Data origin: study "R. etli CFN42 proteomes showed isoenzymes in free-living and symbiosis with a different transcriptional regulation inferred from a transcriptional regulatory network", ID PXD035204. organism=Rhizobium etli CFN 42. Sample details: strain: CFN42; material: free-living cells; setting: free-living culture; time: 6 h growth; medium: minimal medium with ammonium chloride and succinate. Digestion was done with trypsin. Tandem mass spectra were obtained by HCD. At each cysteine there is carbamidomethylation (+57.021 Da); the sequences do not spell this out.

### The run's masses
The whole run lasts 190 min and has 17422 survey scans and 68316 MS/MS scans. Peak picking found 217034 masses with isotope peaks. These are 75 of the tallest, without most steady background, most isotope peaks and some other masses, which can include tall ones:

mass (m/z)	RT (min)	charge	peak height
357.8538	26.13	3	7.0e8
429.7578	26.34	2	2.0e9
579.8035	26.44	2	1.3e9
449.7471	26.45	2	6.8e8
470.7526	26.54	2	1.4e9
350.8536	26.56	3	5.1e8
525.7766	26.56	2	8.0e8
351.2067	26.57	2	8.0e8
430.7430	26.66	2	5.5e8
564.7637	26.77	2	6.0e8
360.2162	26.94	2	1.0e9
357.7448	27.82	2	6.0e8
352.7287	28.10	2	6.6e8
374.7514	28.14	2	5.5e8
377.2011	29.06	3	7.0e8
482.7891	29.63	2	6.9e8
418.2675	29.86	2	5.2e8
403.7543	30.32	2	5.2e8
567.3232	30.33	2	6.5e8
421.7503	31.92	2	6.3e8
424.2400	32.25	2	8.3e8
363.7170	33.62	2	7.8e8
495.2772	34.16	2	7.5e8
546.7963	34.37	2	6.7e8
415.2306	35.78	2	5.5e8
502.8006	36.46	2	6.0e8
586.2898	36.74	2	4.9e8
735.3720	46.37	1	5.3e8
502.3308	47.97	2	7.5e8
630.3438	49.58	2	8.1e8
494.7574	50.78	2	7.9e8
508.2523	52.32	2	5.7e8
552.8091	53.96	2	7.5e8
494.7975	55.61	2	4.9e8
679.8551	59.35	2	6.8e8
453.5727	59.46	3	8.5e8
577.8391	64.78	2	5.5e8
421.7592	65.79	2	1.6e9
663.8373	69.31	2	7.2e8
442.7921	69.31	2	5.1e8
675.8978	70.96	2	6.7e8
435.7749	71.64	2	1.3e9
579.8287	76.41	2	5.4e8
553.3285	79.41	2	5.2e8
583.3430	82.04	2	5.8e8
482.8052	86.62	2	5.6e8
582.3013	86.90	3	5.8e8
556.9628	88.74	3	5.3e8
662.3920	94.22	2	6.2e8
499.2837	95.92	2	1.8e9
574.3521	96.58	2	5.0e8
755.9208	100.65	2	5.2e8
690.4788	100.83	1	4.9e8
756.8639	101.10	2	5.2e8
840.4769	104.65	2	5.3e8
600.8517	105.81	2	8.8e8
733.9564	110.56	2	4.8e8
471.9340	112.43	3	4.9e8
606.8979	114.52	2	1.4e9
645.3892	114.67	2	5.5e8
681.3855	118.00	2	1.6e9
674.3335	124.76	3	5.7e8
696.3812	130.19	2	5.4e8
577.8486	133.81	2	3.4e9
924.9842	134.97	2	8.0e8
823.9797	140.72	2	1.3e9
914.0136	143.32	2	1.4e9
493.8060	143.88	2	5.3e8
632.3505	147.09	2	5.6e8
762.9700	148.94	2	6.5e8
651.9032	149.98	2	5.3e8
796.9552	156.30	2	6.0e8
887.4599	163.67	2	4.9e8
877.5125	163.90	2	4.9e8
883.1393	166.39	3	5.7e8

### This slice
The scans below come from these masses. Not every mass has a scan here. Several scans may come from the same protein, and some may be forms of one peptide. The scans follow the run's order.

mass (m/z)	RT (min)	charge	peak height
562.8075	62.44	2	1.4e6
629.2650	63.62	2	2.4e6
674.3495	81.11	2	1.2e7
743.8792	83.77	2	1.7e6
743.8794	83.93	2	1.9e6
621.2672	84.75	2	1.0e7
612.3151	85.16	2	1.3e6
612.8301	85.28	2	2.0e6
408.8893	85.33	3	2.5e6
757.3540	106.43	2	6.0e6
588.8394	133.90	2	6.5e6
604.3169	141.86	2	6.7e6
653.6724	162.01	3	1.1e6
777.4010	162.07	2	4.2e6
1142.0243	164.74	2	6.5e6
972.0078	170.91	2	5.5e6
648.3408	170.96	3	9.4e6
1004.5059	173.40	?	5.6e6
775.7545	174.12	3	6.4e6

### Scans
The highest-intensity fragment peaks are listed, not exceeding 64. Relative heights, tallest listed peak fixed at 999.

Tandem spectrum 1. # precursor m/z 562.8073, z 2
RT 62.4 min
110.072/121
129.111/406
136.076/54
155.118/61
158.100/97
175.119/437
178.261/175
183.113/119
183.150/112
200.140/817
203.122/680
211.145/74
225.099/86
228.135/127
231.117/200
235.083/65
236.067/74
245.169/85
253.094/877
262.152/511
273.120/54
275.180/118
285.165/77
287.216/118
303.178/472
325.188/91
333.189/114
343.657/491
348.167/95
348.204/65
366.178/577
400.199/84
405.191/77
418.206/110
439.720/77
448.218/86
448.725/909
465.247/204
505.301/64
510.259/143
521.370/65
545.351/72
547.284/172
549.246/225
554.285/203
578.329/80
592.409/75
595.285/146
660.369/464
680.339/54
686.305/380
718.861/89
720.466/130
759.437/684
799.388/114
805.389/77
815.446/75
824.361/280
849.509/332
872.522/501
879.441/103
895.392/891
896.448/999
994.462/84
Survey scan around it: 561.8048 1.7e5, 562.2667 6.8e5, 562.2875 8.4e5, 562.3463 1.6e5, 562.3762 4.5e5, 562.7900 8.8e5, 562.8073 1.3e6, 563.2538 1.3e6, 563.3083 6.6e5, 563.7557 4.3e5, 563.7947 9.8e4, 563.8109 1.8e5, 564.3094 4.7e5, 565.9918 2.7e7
First choice: DHLVIVADSR
Estimated confidence: very strong
From: Hydrolase protein (RHE_CH00113, Q2KDZ8)
Annotated peaks: {"175.12": "y1", "262.15": "y2", "448.22": "y4", "547.28": "y5", "660.37": "y6", "759.44": "y7", "872.52": "y8", "253.09": "b2", "366.18": "b3", "465.25": "b4", "578.33": "b5", "235.08": "b2-H2O", "348.17": "b3-H2O", "225.10": "a2", "110.07": "imm H"}
Likely also present: NLPLHMDGAR, charge 2, m/z 562.29; its peaks: b2 228.14, y3 303.18, b3 325.19, y4 418.21, y5 549.25, y6 686.31, y7 799.39, y8 896.45

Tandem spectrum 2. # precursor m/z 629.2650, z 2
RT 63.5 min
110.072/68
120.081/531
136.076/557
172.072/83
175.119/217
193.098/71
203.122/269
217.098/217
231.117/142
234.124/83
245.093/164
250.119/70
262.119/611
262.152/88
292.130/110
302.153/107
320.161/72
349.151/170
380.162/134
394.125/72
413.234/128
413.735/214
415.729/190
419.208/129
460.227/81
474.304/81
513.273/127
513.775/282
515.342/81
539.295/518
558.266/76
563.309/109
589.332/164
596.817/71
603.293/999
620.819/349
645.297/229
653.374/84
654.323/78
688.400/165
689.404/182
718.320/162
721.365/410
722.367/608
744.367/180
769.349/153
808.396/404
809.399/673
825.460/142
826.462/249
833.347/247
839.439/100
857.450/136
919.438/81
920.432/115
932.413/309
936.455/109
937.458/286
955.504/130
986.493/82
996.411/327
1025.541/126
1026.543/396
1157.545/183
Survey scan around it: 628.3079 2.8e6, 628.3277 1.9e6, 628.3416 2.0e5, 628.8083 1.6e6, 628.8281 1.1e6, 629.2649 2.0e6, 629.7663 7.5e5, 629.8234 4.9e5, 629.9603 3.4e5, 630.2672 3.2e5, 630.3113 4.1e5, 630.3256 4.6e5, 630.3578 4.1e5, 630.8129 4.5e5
First choice: FNYDDPSPM(+15.99)R
Estimated confidence: very strong
From: Outer membrane lipoproteins carrier protein (RHE_CH03971, Q2K370)
Annotated peaks: {"175.12": "y1", "419.21": "y3", "603.29": "y5", "302.15": "y5^2", "718.32": "y6", "833.35": "y7", "996.41": "y8", "262.12": "b2", "539.30": "y5-CH4SO", "654.32": "y6-CH4SO", "769.35": "y7-CH4SO", "932.41": "y8-CH4SO", "245.09": "b2-NH3", "234.12": "a2", "394.13": "int(YDD)", "120.08": "imm F", "136.08": "imm Y"}
Likely also present: VGYQSPSQFSR, charge 2, m/z 628.31; its peaks: y2 262.15, b3 320.16, y6 721.37, y7 808.40, y8 936.46

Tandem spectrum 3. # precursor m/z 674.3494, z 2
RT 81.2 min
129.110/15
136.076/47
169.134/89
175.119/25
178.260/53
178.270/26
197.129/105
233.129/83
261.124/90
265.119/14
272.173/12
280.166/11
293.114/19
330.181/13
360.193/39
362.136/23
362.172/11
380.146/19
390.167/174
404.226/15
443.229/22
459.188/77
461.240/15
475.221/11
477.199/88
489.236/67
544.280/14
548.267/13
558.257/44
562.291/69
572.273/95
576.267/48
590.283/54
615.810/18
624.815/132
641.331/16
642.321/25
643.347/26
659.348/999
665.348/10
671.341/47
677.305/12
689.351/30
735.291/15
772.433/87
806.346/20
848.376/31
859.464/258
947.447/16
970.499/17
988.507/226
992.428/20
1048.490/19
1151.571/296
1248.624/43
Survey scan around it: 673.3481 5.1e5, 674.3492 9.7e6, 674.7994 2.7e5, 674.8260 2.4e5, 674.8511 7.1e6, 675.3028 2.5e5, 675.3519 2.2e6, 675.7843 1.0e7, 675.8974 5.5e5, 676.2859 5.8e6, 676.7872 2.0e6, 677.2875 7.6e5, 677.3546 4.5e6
First choice: VPYESIPGTAASR
Estimated confidence: very strong
From: Outer membrane lipoproteins carrier protein (RHE_CH03971, Q2K370)
Annotated peaks: {"175.12": "y1", "404.23": "y4", "562.29": "y6", "659.35": "y7", "330.18": "y7^2", "772.43": "y8", "859.46": "y9", "988.51": "y10", "1151.57": "y11", "1248.62": "y12", "624.82": "y12^2", "197.13": "b2", "360.19": "b3", "489.24": "b4", "576.27": "b5", "689.35": "b6", "544.28": "y6-H2O", "641.33": "y7-H2O", "642.32": "y7-NH3", "970.50": "y10-H2O", "615.81": "y12-H2O^2", "558.26": "b5-H2O", "671.34": "b6-H2O", "169.13": "a2", "461.24": "a4", "665.35": "precursor-H2O^2", "233.13": "int(PY-CO)", "261.12": "int(PY)", "265.12": "int(YE-CO)", "293.11": "int(YE)", "362.14": "int(YES-H2O)", "380.15": "int(YES)", "390.17": "int(PYE)", "477.20": "int(PYES)", "590.28": "int(PYESI)", "136.08": "imm Y"}
Likely also present: GEITVLDNDDTR, charge 2, m/z 674.32; its peaks: y6 735.29, y7 848.38, y8 947.45, y9 1048.49

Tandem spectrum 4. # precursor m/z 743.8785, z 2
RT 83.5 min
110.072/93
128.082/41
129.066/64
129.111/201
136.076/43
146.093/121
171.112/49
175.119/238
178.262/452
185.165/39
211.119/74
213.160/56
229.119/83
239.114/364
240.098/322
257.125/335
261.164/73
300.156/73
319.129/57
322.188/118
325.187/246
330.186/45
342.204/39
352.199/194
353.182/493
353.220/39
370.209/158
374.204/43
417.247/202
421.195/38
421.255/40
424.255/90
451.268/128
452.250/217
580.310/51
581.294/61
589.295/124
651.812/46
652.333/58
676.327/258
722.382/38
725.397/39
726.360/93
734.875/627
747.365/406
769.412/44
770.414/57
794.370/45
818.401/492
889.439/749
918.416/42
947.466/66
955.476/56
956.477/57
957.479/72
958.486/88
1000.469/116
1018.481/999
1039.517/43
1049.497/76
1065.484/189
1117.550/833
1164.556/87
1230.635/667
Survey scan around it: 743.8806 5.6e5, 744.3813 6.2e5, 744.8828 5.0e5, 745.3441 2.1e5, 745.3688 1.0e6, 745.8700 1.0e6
First choice: QQIVEAAASGDLER
Estimated confidence: very strong
From: Hypothetical conserved protein (RHE_CH01405, Q2KAC8)
Annotated peaks: {"175.12": "y1", "417.25": "y3", "589.30": "y5", "676.33": "y6", "747.37": "y7", "818.40": "y8", "889.44": "y9", "1018.48": "y10", "1117.55": "y11", "1230.64": "y12", "257.13": "b2", "370.21": "b3", "1000.47": "y10-H2O", "239.11": "b2-H2O", "240.10": "b2-NH3", "352.20": "b3-H2O", "353.18": "b3-NH3", "451.27": "b4-H2O", "452.25": "b4-NH3", "580.31": "b5-H2O", "581.29": "b5-NH3", "652.33": "b6-NH3", "722.38": "b7-H2O", "734.88": "precursor-H2O^2", "185.17": "int(IV-CO)", "213.16": "int(IV)", "229.12": "int(VE)", "300.16": "int(VEA)", "342.20": "int(IVE)"}

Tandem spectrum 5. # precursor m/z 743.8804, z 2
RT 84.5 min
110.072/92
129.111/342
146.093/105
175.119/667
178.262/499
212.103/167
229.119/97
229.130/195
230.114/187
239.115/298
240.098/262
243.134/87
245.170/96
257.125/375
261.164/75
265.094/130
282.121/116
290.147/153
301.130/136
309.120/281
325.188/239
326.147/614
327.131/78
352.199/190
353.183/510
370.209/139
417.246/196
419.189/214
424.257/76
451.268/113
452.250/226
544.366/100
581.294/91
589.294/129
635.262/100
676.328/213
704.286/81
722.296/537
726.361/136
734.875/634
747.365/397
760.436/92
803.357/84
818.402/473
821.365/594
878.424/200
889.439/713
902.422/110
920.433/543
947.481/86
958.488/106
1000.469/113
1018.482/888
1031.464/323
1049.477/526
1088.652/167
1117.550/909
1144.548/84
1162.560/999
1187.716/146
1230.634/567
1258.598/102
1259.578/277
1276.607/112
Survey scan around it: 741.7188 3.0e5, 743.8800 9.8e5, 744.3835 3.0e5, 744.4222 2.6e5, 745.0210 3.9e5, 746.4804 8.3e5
The same precursor as scan 4. Shared peaks include that scan's y5, y6, y7, y8, y9, y10, y11 and y12.
First choice: QQIVEAAASGDLER
Estimated confidence: very strong
From: Hypothetical conserved protein (RHE_CH01405, Q2KAC8)
Annotated peaks: {"175.12": "y1", "417.25": "y3", "589.29": "y5", "676.33": "y6", "747.37": "y7", "818.40": "y8", "889.44": "y9", "1018.48": "y10", "1117.55": "y11", "1230.63": "y12", "257.13": "b2", "370.21": "b3", "1000.47": "y10-H2O", "239.12": "b2-H2O", "240.10": "b2-NH3", "352.20": "b3-H2O", "353.18": "b3-NH3", "451.27": "b4-H2O", "452.25": "b4-NH3", "581.29": "b5-NH3", "229.13": "a2", "734.88": "precursor-H2O^2", "212.10": "int(AAS-H2O)", "229.12": "int(VE)", "230.11": "int(AAS)", "243.13": "int(LE)"}

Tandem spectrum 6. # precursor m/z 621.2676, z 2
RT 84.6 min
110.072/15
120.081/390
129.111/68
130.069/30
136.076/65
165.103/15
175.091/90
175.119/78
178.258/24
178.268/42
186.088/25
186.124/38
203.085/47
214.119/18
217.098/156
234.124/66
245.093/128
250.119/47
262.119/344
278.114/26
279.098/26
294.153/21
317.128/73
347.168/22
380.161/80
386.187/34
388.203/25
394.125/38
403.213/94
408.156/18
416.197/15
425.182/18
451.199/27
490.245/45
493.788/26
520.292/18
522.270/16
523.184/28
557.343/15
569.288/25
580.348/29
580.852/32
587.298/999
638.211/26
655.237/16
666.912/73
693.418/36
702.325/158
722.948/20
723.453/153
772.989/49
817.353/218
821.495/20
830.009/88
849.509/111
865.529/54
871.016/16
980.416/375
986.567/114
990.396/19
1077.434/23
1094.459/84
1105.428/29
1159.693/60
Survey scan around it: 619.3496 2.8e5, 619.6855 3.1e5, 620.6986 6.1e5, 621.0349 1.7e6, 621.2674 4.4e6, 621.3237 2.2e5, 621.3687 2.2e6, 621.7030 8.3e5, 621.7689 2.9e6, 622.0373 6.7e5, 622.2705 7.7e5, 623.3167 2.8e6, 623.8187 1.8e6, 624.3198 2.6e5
Compared with scan 2, this peptide measures about 15.99 Da lighter. Shared peaks include that scan's b2 and y1. Shifted by that mass, divided by the ion's charge: that scan's y3 to 403.21, y5 to 587.30, y5^2 to 294.15, y6 to 702.33, y7 to 817.35.
First choice: FNYDDPSPMR
Estimated confidence: very strong
From: Outer membrane lipoproteins carrier protein (RHE_CH03971, Q2K370)
Annotated peaks: {"175.12": "y1", "403.21": "y3", "490.25": "y4", "587.30": "y5", "294.15": "y5^2", "702.33": "y6", "817.35": "y7", "980.42": "y8", "1094.46": "y9", "262.12": "b2", "425.18": "b3", "655.24": "b5", "386.19": "y3-NH3", "569.29": "y5-H2O", "1077.43": "y9-NH3", "245.09": "b2-NH3", "408.16": "b3-NH3", "523.18": "b4-NH3", "638.21": "b5-NH3", "234.12": "a2", "250.12": "int(NY-CO)", "278.11": "int(NY)", "279.10": "int(YD)", "394.13": "int(YDD)", "120.08": "imm F", "136.08": "imm Y"}

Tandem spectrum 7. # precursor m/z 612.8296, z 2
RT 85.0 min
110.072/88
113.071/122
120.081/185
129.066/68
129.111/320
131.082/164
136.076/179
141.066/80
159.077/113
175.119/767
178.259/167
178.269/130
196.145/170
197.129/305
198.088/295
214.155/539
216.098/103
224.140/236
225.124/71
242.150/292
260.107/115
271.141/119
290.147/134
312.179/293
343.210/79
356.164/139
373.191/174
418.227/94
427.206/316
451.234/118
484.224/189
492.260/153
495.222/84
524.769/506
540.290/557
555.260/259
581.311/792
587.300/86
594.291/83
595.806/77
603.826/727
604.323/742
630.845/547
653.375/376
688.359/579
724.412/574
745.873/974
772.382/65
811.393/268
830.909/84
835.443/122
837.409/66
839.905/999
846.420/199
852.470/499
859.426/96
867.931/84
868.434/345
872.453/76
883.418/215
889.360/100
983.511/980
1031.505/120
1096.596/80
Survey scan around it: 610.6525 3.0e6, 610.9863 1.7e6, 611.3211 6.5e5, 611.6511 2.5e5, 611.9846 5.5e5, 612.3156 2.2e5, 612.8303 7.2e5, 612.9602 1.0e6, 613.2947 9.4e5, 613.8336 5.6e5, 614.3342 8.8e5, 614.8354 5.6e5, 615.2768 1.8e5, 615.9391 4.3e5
First choice: QLMQAILHDR
Estimated confidence: very strong
From: Probable glutathione-independent formaldehyde dehydrogenase protein (RHE_PC00119, Q2K1G4)
Annotated peaks: {"175.12": "y1", "290.15": "y2", "427.21": "y3", "540.29": "y4", "653.38": "y5", "724.41": "y6", "852.47": "y7", "983.51": "y8", "492.26": "y8^2", "1096.60": "y9", "242.15": "b2", "373.19": "b3", "835.44": "y7-NH3", "418.23": "y7-NH3^2", "224.14": "b2-H2O", "225.12": "b2-NH3", "356.16": "b3-NH3", "484.22": "b4-NH3", "555.26": "b5-NH3", "214.16": "a2", "603.83": "precursor-H2O^2", "604.32": "precursor-NH3^2", "260.11": "int(MQ)", "110.07": "imm H"}

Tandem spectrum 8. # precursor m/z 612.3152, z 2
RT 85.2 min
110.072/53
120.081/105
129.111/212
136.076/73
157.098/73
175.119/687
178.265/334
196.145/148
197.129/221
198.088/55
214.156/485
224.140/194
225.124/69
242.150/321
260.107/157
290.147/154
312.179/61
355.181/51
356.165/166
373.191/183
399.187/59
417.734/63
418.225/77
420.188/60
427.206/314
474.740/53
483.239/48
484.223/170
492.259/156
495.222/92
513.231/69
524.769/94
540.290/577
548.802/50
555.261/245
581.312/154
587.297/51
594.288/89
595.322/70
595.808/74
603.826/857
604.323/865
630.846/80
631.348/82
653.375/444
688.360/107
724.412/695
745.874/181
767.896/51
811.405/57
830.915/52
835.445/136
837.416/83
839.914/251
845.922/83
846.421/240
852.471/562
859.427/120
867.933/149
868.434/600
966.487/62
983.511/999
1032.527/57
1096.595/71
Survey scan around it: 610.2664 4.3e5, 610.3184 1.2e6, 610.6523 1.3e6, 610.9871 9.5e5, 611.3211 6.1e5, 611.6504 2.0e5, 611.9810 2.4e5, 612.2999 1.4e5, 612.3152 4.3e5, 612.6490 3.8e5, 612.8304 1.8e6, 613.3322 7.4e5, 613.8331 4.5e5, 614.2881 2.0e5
Against scan 7, this peptide measures about 1.03 Da lighter. The peaks in common include that scan's y1, y2, y3, y4, y5, y6 and y7.
First choice: (-17.03)-QLM(+15.99)QAILHDR
Estimated confidence: very strong
From: Probable glutathione-independent formaldehyde dehydrogenase protein (RHE_PC00119, Q2K1G4)
Annotated peaks: {"175.12": "y1", "290.15": "y2", "427.21": "y3", "540.29": "y4", "653.38": "y5", "724.41": "y6", "852.47": "y7", "225.12": "b2", "835.45": "y7-NH3", "417.73": "y7-H2O^2", "418.23": "y7-NH3^2", "197.13": "a2", "110.07": "imm H"}

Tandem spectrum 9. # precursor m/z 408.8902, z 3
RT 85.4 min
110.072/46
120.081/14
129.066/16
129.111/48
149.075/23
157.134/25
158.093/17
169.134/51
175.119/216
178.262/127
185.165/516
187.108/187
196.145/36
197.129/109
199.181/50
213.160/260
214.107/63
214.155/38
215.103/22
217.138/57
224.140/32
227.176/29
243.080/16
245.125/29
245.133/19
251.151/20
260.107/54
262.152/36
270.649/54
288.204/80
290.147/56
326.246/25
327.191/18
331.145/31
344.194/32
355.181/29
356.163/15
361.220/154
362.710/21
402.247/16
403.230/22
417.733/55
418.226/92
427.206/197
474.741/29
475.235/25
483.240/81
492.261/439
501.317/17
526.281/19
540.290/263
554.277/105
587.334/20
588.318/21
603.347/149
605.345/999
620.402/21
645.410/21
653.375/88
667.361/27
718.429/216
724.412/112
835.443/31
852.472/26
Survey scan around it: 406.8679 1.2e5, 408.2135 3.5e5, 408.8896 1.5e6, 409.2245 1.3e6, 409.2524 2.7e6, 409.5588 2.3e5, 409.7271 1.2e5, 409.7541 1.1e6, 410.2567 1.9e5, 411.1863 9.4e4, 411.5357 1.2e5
The same neutral mass as scan 7, at another charge and at about the same time. Recurring here: scan 7's y1, y2, y3, y4, y5, y6, y7 and y8^2.
First choice: QLMQAILHDR
Estimated confidence: very strong
From: Probable glutathione-independent formaldehyde dehydrogenase protein (RHE_PC00119, Q2K1G4)
Annotated peaks: {"175.12": "y1", "290.15": "y2", "427.21": "y3", "214.11": "y3^2", "540.29": "y4", "270.65": "y4^2", "653.38": "y5", "327.19": "y5^2", "724.41": "y6", "362.71": "y6^2", "852.47": "y7", "492.26": "y8^2", "158.09": "y1-NH3", "835.44": "y7-NH3", "417.73": "y7-H2O^2", "418.23": "y7-NH3^2", "224.14": "b2-H2O", "355.18": "b3-H2O", "356.16": "b3-NH3", "483.24": "b4-H2O", "554.28": "b5-H2O", "667.36": "b6-H2O", "214.16": "a2", "331.15": "int(MQA)", "110.07": "imm H"}

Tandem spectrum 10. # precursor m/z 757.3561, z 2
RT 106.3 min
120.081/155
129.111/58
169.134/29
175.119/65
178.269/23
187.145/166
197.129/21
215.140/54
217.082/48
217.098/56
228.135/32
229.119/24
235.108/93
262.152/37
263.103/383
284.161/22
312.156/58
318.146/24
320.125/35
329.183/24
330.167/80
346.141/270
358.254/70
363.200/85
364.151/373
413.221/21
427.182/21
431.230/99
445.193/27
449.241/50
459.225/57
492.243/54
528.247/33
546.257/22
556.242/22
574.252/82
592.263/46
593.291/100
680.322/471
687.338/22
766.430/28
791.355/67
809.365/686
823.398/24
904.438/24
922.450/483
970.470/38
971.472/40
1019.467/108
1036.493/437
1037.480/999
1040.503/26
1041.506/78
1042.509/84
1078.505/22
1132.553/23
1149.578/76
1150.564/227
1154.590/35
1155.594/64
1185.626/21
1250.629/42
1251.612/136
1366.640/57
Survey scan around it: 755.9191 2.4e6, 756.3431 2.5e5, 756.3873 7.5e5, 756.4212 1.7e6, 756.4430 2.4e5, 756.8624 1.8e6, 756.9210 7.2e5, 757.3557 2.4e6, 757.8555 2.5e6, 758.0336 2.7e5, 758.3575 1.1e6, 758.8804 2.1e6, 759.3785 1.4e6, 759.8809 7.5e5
First choice: no confident match
Some peaks fit a peptide that may have been co-isolated: FDTINLESTETSR, charge 2, m/z 756.86; its peaks: y1 175.12, y2 262.15, b2 263.10, y3 363.20, b3 364.15, y4 492.24, y5 593.29, y6 680.32, y7 809.37, y8 922.45, y9 1036.49, y10 1149.58, y11 1250.63

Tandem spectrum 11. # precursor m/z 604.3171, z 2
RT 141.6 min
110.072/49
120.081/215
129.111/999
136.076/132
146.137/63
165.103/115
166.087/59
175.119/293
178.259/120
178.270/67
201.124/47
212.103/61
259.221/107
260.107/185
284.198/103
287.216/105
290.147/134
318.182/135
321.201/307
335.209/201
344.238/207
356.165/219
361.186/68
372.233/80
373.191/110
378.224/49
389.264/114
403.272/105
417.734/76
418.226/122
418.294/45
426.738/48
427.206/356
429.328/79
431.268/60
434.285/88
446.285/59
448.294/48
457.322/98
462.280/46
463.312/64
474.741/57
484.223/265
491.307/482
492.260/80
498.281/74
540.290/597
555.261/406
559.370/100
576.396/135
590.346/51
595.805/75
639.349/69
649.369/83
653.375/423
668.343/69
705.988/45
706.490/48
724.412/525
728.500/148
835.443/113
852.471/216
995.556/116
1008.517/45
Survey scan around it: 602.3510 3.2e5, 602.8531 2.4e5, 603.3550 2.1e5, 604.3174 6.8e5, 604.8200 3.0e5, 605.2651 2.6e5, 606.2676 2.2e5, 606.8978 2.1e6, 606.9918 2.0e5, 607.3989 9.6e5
Compared with scan 8, the neutral mass is about 16.00 Da lighter. Recurring here: scan 8's y1, y2, y3, y4, y5, y6 and y7.
First choice: (-17.03)-QLMQAILHDR
Estimated confidence: very strong
From: Probable glutathione-independent formaldehyde dehydrogenase protein (RHE_PC00119, Q2K1G4)
Annotated peaks: {"175.12": "y1", "290.15": "y2", "427.21": "y3", "540.29": "y4", "653.38": "y5", "724.41": "y6", "852.47": "y7", "426.74": "y7^2", "492.26": "y8^2", "356.17": "b3", "484.22": "b4", "555.26": "b5", "668.34": "b6", "318.18": "y5-H2O^2", "835.44": "y7-NH3", "417.73": "y7-H2O^2", "418.23": "y7-NH3^2", "595.81": "precursor-NH3^2", "260.11": "int(MQ)", "373.19": "int(LMQ)", "110.07": "imm H"}

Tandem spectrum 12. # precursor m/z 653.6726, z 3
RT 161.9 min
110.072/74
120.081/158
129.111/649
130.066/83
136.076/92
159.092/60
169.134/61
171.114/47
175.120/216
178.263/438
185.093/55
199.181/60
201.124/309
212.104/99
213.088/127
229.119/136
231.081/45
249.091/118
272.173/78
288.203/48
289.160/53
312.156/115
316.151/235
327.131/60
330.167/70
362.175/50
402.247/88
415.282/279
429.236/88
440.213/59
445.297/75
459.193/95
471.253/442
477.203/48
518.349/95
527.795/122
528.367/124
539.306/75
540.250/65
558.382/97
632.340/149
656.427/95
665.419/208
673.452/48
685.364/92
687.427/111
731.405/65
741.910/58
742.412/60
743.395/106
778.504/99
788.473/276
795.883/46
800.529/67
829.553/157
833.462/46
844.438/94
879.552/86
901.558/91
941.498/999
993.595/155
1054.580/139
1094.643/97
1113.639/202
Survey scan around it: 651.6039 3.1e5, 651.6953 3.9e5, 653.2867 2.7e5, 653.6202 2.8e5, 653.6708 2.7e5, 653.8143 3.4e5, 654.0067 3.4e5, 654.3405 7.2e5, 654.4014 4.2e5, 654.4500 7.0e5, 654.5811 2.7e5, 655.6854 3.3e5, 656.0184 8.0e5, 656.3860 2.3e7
First choice: DLTM(+15.99)LSDILPTGFHGAVR
Estimated confidence: very strong
From: Probable glutathione-independent formaldehyde dehydrogenase protein (RHE_PC00119, Q2K1G4)
Annotated peaks: {"175.12": "y1", "402.25": "y4", "539.31": "y5", "743.40": "y7", "844.44": "y8", "941.50": "y9", "471.25": "y9^2", "1054.58": "y10", "527.80": "y10^2", "685.36": "y13^2", "741.91": "y14^2", "229.12": "b2", "330.17": "b3", "477.20": "b4", "312.16": "b3-H2O", "459.19": "b4-H2O", "201.12": "a2", "632.34": "precursor-CH4SO^3", "316.15": "int(LSD)", "362.18": "int(LTM(+15.99))", "429.24": "int(LSDI)", "110.07": "imm H", "120.08": "imm F", "742.41": "y14^2 iso1"}

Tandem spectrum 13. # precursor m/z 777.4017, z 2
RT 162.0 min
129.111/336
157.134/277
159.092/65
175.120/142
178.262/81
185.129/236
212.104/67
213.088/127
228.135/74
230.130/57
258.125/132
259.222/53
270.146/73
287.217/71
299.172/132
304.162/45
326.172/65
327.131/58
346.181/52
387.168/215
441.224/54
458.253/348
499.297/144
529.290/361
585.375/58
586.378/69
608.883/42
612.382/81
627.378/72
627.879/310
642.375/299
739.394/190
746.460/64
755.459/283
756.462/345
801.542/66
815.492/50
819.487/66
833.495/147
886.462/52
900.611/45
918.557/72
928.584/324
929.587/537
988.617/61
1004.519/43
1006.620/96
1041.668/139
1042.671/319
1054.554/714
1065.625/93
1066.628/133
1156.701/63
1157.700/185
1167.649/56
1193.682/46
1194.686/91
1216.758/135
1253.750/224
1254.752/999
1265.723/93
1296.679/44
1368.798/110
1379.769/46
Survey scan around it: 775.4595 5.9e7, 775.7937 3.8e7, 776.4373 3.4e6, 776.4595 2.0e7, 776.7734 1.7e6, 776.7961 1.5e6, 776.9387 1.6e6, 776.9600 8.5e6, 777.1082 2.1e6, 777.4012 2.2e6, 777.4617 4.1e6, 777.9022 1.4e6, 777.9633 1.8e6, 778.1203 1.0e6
First choice: WAELPAFPAMPAPR
Estimated confidence: strong
From: Hydrolase protein (RHE_CH00113, Q2KDZ8)
Annotated peaks: {"175.12": "y1", "739.39": "y7", "886.46": "y8", "1054.55": "y10", "1296.68": "y12", "258.13": "b2", "387.17": "b3", "230.13": "a2", "159.09": "imm W"}

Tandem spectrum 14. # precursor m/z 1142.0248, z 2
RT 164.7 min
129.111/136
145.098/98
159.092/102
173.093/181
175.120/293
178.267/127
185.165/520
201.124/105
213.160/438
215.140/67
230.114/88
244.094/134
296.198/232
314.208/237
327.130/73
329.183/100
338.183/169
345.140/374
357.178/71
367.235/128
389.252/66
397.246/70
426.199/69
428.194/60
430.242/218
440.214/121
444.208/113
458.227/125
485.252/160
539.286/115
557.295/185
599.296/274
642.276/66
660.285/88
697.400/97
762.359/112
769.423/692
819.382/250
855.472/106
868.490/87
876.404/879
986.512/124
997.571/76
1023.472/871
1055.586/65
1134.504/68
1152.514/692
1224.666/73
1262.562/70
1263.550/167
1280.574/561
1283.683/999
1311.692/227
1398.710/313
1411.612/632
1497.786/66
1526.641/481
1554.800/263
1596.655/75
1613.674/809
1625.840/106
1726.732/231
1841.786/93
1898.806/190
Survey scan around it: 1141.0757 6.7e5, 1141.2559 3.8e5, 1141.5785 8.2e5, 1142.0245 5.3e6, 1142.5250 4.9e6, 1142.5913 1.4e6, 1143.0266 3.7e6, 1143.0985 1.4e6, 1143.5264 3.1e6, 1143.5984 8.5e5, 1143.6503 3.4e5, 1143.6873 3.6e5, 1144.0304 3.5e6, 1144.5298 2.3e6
First choice: IVTAGDLSDMQEFGGYNFYR
Estimated confidence: very strong
From: Hypothetical conserved protein (RHE_CH01405, Q2KAC8)
Annotated peaks: {"175.12": "y1", "338.18": "y2", "485.25": "y3", "599.30": "y4", "762.36": "y5", "819.38": "y6", "876.40": "y7", "1023.47": "y8", "1152.51": "y9", "1280.57": "y10", "1411.61": "y11", "1526.64": "y12", "1613.67": "y13", "1841.79": "y15", "1898.81": "y16", "213.16": "b2", "314.21": "b3", "557.30": "b6", "1134.50": "y9-H2O", "1262.56": "y10-H2O", "1263.55": "y10-NH3", "1596.66": "y13-NH3", "296.20": "b3-H2O", "367.24": "b4-H2O", "539.29": "b6-H2O", "185.17": "a2", "145.10": "int(TA-CO)", "173.09": "int(TA)", "201.12": "int(VT)", "230.11": "int(TAG)", "244.09": "int(AGD)", "329.18": "int(VTAG)", "345.14": "int(TAGD)", "357.18": "int(AGDL)"}
Likely also present: IVSWATAGVDPSIMGTGPIPASR, charge 2, m/z 1142.09; its peaks: y4 430.24, y7 697.40, y9 855.47, y10 986.51, y13 1283.68, y14 1398.71, y15 1497.79, y16 1554.80, y17 1625.84

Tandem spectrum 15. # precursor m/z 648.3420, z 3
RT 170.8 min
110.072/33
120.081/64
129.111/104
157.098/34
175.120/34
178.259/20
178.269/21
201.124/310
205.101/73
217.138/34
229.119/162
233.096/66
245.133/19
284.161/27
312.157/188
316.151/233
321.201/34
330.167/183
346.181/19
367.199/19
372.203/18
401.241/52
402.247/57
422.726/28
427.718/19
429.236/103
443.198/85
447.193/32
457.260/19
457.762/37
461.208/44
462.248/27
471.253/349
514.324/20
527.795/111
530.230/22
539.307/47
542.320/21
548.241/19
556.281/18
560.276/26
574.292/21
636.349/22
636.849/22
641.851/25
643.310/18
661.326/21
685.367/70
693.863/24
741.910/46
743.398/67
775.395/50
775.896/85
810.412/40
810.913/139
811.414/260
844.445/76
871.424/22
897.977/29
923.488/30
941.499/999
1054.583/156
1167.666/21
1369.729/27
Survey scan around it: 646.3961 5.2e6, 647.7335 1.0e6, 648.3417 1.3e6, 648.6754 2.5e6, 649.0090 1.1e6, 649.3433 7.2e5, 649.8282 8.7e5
Relative to scan 12, this peptide measures about 15.99 Da lighter. Shared peaks include that scan's y7, y8, y9, y9^2, y10, y10^2, y13^2 and y14^2. Moved by the same mass: that scan's b4 to 461.21.
First choice: DLTMLSDILPTGFHGAVR
Estimated confidence: very strong
From: Probable glutathione-independent formaldehyde dehydrogenase protein (RHE_PC00119, Q2K1G4)
Annotated peaks: {"175.12": "y1", "402.25": "y4", "539.31": "y5", "743.40": "y7", "372.20": "y7^2", "844.45": "y8", "422.73": "y8^2", "941.50": "y9", "471.25": "y9^2", "1054.58": "y10", "527.80": "y10^2", "1167.67": "y11", "641.85": "y12^2", "1369.73": "y13", "685.37": "y13^2", "741.91": "y14^2", "229.12": "b2", "330.17": "b3", "461.21": "b4", "574.29": "b5", "661.33": "b6", "923.49": "y9-H2O", "462.25": "y9-H2O^2", "312.16": "b3-H2O", "443.20": "b4-H2O", "556.28": "b5-H2O", "643.31": "b6-H2O", "871.42": "b8-H2O", "201.12": "a2", "205.10": "int(TM-CO)", "217.14": "int(ML-CO)", "233.10": "int(TM)", "245.13": "int(ML)", "316.15": "int(LSD)", "346.18": "int(LTM)", "429.24": "int(LSDI)", "447.19": "int(MLSD)", "110.07": "imm H", "120.08": "imm F"}

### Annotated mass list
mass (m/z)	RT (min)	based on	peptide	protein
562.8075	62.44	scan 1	DHLVIVADSR	Hydrolase protein (Q2KDZ8)
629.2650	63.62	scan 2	FNYDDPSPM(+15.99)R	Outer membrane lipoproteins carrier protein (Q2K370)
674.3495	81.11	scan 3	VPYESIPGTAASR	Outer membrane lipoproteins carrier protein (Q2K370)
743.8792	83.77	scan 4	QQIVEAAASGDLER	Hypothetical conserved protein (Q2KAC8)
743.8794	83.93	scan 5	QQIVEAAASGDLER	Hypothetical conserved protein (Q2KAC8)
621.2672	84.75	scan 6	FNYDDPSPMR	Outer membrane lipoproteins carrier protein (Q2K370)
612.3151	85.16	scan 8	(-17.03)-QLM(+15.99)QAILHDR	Probable glutathione-independent formaldehyde dehydrogenase protein (Q2K1G4)
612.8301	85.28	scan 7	QLMQAILHDR	Probable glutathione-independent formaldehyde dehydrogenase protein (Q2K1G4)
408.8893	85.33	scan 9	QLMQAILHDR	Probable glutathione-independent formaldehyde dehydrogenase protein (Q2K1G4)
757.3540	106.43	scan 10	unknown	-
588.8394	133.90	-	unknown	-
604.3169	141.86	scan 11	(-17.03)-QLMQAILHDR	Probable glutathione-independent formaldehyde dehydrogenase protein (Q2K1G4)
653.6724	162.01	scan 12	DLTM(+15.99)LSDILPTGFHGAVR	Probable glutathione-independent formaldehyde dehydrogenase protein (Q2K1G4)
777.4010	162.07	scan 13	WAELPAFPAMPAPR	Hydrolase protein (Q2KDZ8)
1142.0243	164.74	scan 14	IVTAGDLSDMQEFGGYNFYR	Hypothetical conserved protein (Q2KAC8)
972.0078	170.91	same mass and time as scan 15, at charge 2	DLTMLSDILPTGFHGAVR	Probable glutathione-independent formaldehyde dehydrogenase protein (Q2K1G4)
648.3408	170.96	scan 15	DLTMLSDILPTGFHGAVR	Probable glutathione-independent formaldehyde dehydrogenase protein (Q2K1G4)
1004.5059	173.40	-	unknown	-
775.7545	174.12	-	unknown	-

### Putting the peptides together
- Scans 1 and 13: 2 peptides of Hydrolase protein (RHE_CH00113, Q2KDZ8). These scans cover residues 27-40 and 86-95 of its 283 residues.
- Scans 2, 3 and 6: 2 peptides of Outer membrane lipoproteins carrier protein (RHE_CH03971, Q2K370). These scans cover residues 88-97 and 209-221 of its 222 residues.
- Scans 4, 5 and 14: 2 peptides of Hypothetical conserved protein (RHE_CH01405, Q2KAC8). These scans cover residues 165-178 and 265-284 of its 300 residues.
- Scans 7, 8, 9, 11, 12 and 15: 2 peptides of Probable glutathione-independent formaldehyde dehydrogenase protein (RHE_PC00119, Q2K1G4). These scans cover residues 164-181 and 343-352 of its 396 residues.